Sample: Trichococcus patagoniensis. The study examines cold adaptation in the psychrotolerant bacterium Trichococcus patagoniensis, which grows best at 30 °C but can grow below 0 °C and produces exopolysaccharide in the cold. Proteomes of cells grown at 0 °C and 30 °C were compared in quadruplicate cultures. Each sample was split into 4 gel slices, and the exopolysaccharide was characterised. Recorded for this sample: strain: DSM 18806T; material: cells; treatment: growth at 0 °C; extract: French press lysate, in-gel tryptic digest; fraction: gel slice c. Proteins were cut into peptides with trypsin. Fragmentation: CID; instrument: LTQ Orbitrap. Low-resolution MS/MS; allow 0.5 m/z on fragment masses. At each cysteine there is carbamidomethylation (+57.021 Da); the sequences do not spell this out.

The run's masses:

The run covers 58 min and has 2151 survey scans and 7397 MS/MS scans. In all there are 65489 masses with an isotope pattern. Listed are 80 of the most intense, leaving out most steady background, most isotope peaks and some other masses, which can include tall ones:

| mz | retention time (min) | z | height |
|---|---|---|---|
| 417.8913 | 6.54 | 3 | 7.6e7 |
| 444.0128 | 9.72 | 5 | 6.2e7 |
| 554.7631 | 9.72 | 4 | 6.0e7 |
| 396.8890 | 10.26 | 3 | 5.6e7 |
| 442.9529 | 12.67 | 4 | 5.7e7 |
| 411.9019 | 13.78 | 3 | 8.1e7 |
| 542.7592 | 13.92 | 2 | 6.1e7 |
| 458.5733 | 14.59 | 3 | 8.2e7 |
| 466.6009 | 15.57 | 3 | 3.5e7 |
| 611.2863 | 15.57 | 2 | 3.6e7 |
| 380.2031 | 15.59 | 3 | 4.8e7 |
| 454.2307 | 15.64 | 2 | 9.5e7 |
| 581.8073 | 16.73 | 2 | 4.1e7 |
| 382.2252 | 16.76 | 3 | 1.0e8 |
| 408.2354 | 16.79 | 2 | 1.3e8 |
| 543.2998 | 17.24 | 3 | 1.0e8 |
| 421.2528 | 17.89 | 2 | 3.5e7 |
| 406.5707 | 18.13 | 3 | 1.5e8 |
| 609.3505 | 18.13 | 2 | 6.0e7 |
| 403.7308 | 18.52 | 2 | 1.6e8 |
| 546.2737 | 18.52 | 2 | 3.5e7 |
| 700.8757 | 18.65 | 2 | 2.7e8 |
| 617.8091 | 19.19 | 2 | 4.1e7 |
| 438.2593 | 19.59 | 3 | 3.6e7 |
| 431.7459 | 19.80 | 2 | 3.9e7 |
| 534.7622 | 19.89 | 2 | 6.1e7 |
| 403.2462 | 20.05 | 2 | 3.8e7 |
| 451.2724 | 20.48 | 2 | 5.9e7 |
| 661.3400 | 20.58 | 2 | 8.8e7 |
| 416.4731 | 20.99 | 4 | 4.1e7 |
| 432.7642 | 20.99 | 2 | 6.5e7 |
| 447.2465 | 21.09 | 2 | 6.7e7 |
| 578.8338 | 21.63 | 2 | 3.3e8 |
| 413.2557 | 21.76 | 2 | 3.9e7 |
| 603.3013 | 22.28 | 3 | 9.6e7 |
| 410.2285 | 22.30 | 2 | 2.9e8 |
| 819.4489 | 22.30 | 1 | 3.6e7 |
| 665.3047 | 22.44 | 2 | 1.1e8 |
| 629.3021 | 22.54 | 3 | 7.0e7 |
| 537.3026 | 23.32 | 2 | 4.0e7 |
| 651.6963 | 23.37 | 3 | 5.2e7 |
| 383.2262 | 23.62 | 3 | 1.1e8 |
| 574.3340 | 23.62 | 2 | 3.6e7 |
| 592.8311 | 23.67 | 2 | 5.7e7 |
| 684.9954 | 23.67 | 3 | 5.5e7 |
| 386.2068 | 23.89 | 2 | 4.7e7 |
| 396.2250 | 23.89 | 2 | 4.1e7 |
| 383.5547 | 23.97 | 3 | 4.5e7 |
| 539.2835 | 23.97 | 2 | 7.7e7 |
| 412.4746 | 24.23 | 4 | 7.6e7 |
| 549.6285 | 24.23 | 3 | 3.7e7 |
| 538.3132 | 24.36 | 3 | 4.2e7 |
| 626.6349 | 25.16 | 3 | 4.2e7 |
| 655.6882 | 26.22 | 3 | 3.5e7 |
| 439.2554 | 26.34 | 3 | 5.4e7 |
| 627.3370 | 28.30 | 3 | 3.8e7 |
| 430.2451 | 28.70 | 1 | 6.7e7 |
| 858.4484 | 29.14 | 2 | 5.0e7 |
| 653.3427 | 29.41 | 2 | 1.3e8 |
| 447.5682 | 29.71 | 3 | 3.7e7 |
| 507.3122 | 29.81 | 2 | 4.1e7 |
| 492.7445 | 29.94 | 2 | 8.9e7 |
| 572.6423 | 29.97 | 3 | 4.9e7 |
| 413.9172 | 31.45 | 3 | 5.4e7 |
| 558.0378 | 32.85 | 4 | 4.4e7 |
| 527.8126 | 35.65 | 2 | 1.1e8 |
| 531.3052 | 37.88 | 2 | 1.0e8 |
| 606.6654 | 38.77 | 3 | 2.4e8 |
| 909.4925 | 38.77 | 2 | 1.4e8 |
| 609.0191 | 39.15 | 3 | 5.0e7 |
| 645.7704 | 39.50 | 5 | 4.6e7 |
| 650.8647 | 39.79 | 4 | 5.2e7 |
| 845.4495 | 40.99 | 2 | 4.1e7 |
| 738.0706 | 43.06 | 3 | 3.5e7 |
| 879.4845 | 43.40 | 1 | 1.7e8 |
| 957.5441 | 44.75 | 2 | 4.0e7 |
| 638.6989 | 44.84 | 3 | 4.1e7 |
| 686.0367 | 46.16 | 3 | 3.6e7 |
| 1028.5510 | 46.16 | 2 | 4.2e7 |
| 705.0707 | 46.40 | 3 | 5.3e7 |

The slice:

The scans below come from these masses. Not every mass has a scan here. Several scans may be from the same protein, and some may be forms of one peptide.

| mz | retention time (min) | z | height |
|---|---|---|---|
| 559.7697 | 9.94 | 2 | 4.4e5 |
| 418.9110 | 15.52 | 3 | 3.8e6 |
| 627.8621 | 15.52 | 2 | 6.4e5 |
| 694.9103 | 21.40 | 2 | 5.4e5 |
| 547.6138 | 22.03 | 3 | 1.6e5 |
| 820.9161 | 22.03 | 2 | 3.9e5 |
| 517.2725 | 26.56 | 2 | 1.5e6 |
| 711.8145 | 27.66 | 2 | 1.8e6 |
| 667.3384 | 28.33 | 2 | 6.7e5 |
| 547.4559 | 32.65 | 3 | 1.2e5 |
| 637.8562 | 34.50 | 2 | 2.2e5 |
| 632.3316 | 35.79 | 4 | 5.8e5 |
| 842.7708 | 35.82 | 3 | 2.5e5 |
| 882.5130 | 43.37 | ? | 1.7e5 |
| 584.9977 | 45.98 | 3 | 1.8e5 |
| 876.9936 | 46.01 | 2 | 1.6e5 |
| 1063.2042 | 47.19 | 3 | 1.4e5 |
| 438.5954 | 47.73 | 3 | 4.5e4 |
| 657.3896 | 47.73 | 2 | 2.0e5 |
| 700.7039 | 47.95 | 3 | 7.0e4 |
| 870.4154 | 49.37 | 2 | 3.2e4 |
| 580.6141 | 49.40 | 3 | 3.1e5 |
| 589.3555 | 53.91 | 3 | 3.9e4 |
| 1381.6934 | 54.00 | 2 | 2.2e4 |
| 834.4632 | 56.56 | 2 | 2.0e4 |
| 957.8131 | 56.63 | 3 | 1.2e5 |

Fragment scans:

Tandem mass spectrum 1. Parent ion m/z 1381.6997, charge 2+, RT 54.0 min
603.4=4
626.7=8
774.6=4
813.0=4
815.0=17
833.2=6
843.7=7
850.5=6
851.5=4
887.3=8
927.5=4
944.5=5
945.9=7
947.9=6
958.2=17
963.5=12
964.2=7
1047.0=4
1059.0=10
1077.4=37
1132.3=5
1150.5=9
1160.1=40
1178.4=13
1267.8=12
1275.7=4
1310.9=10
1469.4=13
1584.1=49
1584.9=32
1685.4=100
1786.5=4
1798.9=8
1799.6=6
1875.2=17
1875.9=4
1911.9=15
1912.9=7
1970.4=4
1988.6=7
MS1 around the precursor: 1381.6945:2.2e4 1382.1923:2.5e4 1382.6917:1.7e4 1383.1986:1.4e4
Rank 1: IDTSETGFLITPEDLTAALDANPETK [probable]
Source protein: Aminotransferase (C8U37_1308, A0A2T5I8U2)
Peaks accounted for: y8 887.3, y9 958.2, y15 1584.9, y16 1685.4, y17 1798.9, y18 1911.9, y20^2 1059.0, y24^2 1267.8, b9 964.2, b10 1077.4, b11 1178.4, b18 1875.9, y14-H2O 1469.4, b8-H2O 833.2, b17-H2O 1786.5, a11 1150.5, y18 iso1 1912.9

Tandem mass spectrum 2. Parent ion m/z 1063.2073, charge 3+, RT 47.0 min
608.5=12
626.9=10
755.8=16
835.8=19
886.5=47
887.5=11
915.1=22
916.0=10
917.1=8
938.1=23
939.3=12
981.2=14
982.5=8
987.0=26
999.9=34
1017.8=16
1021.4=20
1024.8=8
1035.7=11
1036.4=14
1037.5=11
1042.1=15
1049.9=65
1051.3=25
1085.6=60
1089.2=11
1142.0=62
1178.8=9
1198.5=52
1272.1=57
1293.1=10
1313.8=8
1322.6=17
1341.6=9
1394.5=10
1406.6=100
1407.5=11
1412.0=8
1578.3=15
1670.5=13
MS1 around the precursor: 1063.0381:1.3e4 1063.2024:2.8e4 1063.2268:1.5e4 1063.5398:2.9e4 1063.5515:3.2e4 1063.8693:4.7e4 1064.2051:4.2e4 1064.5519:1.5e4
Rank 1: EVM[Oxidation]PATFLIAGNVGTPEAVRELENAGADATK [probable]
Source protein: GMP reductase (guaC, A0A2T5IK28)
Peaks accounted for: y16^2 835.8, y17^2 886.5, y18^2 915.1, y20^2 1021.4, y21^2 1049.9, y22^2 1085.6, y23^2 1142.0, y24^2 1198.5, y25^2 1272.1, y26^2 1322.6, y28^2 1406.6, b20^2 1035.7, b25^2 or y26-H2O^2 1313.8

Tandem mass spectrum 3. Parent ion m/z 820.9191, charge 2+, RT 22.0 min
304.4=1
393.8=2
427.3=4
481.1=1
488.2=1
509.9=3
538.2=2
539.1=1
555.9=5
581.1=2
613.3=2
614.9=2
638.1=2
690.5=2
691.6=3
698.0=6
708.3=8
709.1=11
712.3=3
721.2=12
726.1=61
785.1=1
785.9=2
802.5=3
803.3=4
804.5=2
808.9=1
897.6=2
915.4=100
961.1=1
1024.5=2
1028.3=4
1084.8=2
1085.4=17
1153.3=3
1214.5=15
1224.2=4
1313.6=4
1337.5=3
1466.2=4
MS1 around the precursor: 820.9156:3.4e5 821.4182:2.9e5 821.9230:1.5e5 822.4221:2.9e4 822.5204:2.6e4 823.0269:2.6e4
Rank 1: AQQVEGLPSNEAIER [secure]
Source protein: Site-specific DNA-methyltransferase (Adenine-specific) (C8U37_101164, A0A2T5IR87)
Peaks accounted for: y4 488.2, y8 915.4, y9 1028.3, y10 1085.4, y11 1214.5, y12 1313.6, y13^2 721.2, b5 555.9, b6 613.3, b7 726.1, b11 1153.3, b13 1337.5, y13-H2O^2 712.3, b7-H2O 708.3, b7-NH3 709.1

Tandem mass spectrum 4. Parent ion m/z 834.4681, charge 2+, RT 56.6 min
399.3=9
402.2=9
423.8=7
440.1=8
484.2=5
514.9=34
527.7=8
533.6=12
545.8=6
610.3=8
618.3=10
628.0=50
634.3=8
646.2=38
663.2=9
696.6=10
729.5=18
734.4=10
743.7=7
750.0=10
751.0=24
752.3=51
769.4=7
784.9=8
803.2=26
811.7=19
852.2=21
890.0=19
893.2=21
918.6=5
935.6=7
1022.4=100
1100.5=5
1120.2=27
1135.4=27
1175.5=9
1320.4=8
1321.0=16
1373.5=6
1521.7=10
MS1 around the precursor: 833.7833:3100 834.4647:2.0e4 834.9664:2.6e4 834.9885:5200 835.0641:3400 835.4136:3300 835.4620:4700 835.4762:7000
Rank 1: ISFGGALPFLNGISFK [probable]
Source protein: Putative NBD/HSP70 family sugar kinase (C8U37_11286, A0A2T5IJ11)
Peaks accounted for: y9 1022.4, y10 1135.4, y13 1320.4, y14^2 734.4, b7 646.2, b15 1521.7, b6-H2O 514.9, b7-H2O 628.0, b11-NH3 1100.5, a7 618.3

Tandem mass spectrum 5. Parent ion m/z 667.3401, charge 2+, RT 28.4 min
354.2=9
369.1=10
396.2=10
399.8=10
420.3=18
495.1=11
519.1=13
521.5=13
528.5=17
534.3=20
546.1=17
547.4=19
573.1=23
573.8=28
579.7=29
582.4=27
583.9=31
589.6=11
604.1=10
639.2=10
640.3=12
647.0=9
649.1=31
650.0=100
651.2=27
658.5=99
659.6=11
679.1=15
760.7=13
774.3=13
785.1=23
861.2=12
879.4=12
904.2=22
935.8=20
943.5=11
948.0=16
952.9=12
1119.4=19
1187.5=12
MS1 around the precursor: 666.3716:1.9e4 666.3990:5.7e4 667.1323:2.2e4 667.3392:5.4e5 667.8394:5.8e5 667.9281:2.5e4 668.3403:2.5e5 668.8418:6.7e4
Rank 1: unknown

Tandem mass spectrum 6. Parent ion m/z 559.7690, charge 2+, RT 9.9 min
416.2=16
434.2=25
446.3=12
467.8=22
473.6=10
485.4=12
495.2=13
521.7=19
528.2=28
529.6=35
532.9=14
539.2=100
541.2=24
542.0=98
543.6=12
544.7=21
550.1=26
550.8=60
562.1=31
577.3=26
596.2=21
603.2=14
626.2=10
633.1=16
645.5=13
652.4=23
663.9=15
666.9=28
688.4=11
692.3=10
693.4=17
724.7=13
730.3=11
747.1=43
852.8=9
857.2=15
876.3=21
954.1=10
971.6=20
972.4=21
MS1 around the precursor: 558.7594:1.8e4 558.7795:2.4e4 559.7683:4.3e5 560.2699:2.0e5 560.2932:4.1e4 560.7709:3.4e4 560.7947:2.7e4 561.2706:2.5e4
Rank 1: ELENAGADATK [secure]
Source protein: GMP reductase (guaC, A0A2T5IK28)
Peaks accounted for: y4 434.2, y6 562.1, y7 633.1, y8 747.1, y9 876.3, y10^2 495.2, b5-H2O 539.2, b6-H2O 596.2, b10 or y10-NH3 972.4, parent-H2O^2 550.8

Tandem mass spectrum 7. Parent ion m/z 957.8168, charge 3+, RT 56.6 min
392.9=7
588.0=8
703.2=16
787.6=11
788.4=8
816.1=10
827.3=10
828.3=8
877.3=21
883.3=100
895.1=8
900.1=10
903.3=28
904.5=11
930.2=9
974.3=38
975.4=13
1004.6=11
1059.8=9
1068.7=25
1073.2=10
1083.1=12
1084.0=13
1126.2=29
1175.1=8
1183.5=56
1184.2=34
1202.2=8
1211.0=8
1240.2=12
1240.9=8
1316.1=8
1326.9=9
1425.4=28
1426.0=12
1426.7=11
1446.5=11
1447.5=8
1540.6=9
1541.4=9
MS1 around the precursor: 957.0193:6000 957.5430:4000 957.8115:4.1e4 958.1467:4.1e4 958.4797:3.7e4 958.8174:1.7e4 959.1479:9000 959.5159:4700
Rank 1: [Gln->pyro-Glu]-QLPALDDEFAKDVDEEVASLDELKAK [secure]
Source protein: Trigger factor (tig, A0A2T5ILQ5)
Peaks accounted for: y5 588.0, y6 703.2, y7 816.1, y8 903.3, y9 974.3, y13 1446.5, y16^2 895.1, y17^2 930.2, y19^2 1068.7, y20^2 1126.2, y21^2 1183.5, y22^2 1240.2, y24^3 883.3, b4 392.9, b10 1083.1, b13 1425.4, b14 1540.6, b16^2 900.1, y19-NH3^2 or y19-H2O^2 1059.8, y8 iso1 904.5, y9 iso1 975.4, y13 iso1 1447.5

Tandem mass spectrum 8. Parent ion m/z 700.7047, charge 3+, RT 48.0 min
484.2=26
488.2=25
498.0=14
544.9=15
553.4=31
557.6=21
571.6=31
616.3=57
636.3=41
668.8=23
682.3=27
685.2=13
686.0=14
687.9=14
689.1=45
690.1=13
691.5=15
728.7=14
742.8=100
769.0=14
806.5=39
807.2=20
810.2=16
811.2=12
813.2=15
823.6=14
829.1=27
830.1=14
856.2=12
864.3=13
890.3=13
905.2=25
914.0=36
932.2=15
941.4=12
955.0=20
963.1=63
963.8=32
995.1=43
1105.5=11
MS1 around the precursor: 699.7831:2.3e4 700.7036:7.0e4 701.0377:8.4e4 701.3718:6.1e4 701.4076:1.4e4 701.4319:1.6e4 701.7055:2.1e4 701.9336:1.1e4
Rank 1: unidentified

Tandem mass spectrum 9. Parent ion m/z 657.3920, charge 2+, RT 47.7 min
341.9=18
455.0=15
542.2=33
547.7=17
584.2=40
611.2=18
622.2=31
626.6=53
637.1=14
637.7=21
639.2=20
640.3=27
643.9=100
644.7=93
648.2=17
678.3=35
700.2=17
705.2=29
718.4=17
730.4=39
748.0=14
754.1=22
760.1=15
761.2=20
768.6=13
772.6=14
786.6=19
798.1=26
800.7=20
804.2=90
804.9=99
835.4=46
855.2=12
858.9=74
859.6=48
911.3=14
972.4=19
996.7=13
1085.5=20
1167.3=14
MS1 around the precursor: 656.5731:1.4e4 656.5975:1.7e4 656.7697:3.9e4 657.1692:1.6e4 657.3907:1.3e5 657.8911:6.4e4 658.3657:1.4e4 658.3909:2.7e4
Rank 1: DILLEGLTAAGLK [secure]
Source protein: Aminotransferase (C8U37_1308, A0A2T5I8U2)
Peaks accounted for: y8 730.4, y9 859.6, y10 972.4, y11 1085.5, b3 341.9, b4 455.0, b5 584.2, b7 754.1, b8 855.2, b12 1167.3, parent-H2O^2 648.2

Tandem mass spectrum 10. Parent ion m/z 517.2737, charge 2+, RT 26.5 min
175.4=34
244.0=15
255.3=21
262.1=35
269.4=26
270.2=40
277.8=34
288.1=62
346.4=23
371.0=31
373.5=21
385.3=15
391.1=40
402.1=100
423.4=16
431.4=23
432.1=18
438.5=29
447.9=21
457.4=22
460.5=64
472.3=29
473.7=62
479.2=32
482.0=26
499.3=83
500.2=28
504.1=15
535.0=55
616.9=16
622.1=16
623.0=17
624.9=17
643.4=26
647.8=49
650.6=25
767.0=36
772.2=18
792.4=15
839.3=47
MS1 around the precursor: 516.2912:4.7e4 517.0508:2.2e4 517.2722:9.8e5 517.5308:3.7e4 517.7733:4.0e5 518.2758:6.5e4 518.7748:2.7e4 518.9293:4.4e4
Rank 1: M[Oxidation]NEIIELR [secure]
Source protein: Energy-coupling factor transport system ATP-binding protein (C8U37_1141, A0A2T5IHE0)
Peaks accounted for: y2 288.1, y5 643.4, b2 262.1, b3 391.1, b4 504.1, y2-H2O 270.2, b2-H2O 244.0

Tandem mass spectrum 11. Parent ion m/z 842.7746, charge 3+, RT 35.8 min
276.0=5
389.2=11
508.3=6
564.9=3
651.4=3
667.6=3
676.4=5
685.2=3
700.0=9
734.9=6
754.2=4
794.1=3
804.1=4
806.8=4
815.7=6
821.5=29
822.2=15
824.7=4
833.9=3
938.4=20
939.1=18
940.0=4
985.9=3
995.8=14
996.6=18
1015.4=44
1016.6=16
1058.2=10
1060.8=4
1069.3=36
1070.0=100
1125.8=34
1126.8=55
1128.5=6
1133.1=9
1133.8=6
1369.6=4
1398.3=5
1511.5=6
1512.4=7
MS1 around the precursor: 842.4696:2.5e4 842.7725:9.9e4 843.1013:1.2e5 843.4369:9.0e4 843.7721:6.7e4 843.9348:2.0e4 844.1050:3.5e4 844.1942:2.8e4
Rank 1: M[Oxidation]KIFDYEDVQLIPNKSVVESR [secure]
Source protein: GMP reductase (guaC, A0A2T5IK28)
Peaks accounted for: y9 1015.4, y10 1128.5, y10^2 564.9, y12 1369.6, y12^2 685.2, y13^2 734.9, y16^2 938.4, y17^2 995.8, y18^2 1069.3, y19^2 1125.8, b2 276.0, b3 389.2, b5 651.4, b8 1058.2, b11^2 700.0, b12 1511.5, b19^2 1133.1, y9 iso1 1016.6

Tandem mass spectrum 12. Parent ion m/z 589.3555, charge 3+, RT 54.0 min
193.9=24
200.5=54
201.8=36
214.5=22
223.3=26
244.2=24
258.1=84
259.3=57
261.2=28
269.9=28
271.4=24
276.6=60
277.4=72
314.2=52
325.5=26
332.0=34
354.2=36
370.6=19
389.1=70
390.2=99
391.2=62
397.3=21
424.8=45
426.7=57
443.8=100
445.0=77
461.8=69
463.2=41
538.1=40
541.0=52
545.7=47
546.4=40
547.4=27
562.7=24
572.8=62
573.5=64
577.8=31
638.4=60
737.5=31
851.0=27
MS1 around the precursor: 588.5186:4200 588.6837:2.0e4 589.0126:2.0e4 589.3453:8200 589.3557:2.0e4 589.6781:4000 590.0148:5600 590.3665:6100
Rank 1: not identified

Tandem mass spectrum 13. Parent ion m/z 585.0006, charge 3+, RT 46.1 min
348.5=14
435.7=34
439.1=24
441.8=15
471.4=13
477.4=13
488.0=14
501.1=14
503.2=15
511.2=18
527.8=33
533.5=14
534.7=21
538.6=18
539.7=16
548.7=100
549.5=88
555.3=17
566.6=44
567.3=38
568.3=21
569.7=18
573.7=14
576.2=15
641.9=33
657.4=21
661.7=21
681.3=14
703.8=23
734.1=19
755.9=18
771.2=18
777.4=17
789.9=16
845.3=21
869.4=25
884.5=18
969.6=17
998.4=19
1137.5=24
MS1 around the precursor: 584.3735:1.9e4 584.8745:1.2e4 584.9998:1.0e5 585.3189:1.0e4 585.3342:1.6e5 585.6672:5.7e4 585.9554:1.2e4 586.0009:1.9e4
Rank 1: SIQAEQVLLGEIPDLK [probable]
Source protein: Site-specific DNA-methyltransferase (Adenine-specific) (C8U37_101164, A0A2T5IR87)
Peaks accounted for: y7 771.2, y8 884.5, y10^2 548.7, y14^2 777.4, b6 657.4, b8 869.4, b8^2 435.7, y5-H2O 567.3, b5-H2O or b10-H2O^2 511.2

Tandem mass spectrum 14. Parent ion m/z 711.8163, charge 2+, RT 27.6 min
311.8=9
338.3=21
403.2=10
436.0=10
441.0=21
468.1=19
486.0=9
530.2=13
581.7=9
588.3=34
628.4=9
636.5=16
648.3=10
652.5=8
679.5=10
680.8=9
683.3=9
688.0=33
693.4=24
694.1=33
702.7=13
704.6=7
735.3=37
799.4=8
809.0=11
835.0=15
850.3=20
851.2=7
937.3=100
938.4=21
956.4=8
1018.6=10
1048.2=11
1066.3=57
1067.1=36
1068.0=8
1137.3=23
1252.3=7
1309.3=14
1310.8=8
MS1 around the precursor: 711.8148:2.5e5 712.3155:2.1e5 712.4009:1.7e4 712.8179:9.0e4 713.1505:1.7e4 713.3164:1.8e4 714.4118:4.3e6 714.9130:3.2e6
Rank 1: IGDAESDFSYYR [secure]
Source protein: Helix-turn-helix protein (C8U37_104135, A0A2T5INV2)
Peaks accounted for: y2 338.3, y4 588.3, y5 735.3, y6 850.3, y7 937.3, y8 1066.3, y9 1137.3, y10 1252.3, y11 1309.3, b5 486.0, b7 688.0, b5-H2O 468.1, parent-H2O^2 702.7, y6 iso1 851.2, y7 iso1 938.4, y8 iso1 1067.1

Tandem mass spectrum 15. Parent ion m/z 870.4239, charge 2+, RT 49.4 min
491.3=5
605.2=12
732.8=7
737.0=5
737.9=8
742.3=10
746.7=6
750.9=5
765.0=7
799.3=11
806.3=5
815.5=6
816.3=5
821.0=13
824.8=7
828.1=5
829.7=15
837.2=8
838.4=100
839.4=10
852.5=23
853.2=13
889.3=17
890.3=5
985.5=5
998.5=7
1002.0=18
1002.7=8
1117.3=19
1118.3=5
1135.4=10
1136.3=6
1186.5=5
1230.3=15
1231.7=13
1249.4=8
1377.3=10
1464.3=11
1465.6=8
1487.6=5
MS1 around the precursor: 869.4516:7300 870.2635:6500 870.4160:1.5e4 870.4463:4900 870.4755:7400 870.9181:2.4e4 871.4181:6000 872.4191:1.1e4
Rank 1: M[Oxidation]QSFLDIFHNWSAK [secure]
Source protein: Site-specific DNA-methyltransferase (Adenine-specific) (C8U37_101164, A0A2T5IR87)
Peaks accounted for: y6 742.3, y7 889.3, y9 1117.3, y10 1230.3, y11 1377.3, y12 1464.3, y12^2 732.8, b6 737.9, b8 998.5, b9 1135.4, b10 1249.4, y5 or b5-H2O 605.2, y7 iso1 890.3, b9 iso1 1136.3

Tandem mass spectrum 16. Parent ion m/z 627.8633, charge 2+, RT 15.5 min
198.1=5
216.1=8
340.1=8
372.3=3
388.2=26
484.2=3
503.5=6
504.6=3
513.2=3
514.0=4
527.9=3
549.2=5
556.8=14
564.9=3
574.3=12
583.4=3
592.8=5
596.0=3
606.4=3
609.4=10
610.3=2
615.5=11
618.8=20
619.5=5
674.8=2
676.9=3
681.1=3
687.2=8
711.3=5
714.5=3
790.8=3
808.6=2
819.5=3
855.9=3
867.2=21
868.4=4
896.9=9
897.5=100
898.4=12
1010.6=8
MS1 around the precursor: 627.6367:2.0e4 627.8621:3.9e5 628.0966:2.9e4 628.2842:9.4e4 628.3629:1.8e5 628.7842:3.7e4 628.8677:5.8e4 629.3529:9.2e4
Rank 1: AASKPIIADGGVR [secure]
Source protein: GMP reductase (guaC, A0A2T5IK28)
Peaks accounted for: y4 388.2, y6 574.3, y7 687.2, y9 897.5, y11^2 556.8, b9 867.2, b4-H2O 340.1, parent-H2O^2 618.8, y9 iso1 898.4

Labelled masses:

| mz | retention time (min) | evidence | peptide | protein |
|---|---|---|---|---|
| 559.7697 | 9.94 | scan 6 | ELENAGADATK | guaC |
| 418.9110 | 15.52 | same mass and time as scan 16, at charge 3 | AASKPIIADGGVR | guaC |
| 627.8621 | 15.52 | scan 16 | AASKPIIADGGVR | guaC |
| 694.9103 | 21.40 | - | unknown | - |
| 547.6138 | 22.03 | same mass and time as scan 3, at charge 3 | AQQVEGLPSNEAIER | Site-specific DNA-methyltransferase (Adenine-specific) (A0A2T5IR87) |
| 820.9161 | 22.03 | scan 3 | AQQVEGLPSNEAIER | Site-specific DNA-methyltransferase (Adenine-specific) (A0A2T5IR87) |
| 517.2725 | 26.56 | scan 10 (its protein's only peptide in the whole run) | M[Oxidation]NEIIELR | Energy-coupling factor transport system ATP-binding protein (A0A2T5IHE0) (rests on one peptide) |
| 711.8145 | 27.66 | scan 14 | IGDAESDFSYYR | Helix-turn-helix protein (A0A2T5INV2) |
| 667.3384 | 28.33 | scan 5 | unknown | - |
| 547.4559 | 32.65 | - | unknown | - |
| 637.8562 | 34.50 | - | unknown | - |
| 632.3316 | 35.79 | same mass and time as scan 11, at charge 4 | M[Oxidation]KIFDYEDVQLIPNKSVVESR | guaC |
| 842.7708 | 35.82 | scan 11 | M[Oxidation]KIFDYEDVQLIPNKSVVESR | guaC |
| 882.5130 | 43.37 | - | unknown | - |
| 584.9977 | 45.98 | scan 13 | SIQAEQVLLGEIPDLK | Site-specific DNA-methyltransferase (Adenine-specific) (A0A2T5IR87) |
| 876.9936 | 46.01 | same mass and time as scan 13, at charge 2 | SIQAEQVLLGEIPDLK | Site-specific DNA-methyltransferase (Adenine-specific) (A0A2T5IR87) |
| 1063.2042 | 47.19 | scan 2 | EVM[Oxidation]PATFLIAGNVGTPEAVRELENAGADATK | guaC |
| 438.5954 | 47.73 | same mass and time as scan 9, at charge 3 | DILLEGLTAAGLK | Aminotransferase (A0A2T5I8U2) |
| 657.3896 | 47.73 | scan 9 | DILLEGLTAAGLK | Aminotransferase (A0A2T5I8U2) |
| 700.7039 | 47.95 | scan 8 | unknown | - |
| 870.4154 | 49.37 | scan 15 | M[Oxidation]QSFLDIFHNWSAK | Site-specific DNA-methyltransferase (Adenine-specific) (A0A2T5IR87) |
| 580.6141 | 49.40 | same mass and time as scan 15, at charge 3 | M[Oxidation]QSFLDIFHNWSAK | Site-specific DNA-methyltransferase (Adenine-specific) (A0A2T5IR87) |
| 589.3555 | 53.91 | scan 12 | unknown | - |
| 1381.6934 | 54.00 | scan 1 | IDTSETGFLITPEDLTAALDANPETK | Aminotransferase (A0A2T5I8U2) |
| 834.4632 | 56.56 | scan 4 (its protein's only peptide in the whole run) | ISFGGALPFLNGISFK | Putative NBD/HSP70 family sugar kinase (A0A2T5IJ11) (rests on one peptide) |
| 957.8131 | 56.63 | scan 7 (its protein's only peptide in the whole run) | [Gln->pyro-Glu]-QLPALDDEFAKDVDEEVASLDELKAK | tig (rests on one peptide) |

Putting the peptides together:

- Scans 1 and 9: 2 peptides of Aminotransferase (C8U37_1308, A0A2T5I8U2). These scans cover residues 140-165 and 297-309 of its 388 residues.
- Scans 2, 6, 11 and 16: 4 peptides of GMP reductase (guaC, A0A2T5IK28). These scans cover residues 1-21, 135-165 and 198-210 of its 343 residues.
- Scans 3, 13 and 15: 3 peptides of Site-specific DNA-methyltransferase (Adenine-specific) (C8U37_101164, A0A2T5IR87). These scans cover residues 45-59, 302-317 and 322-335 of its 337 residues.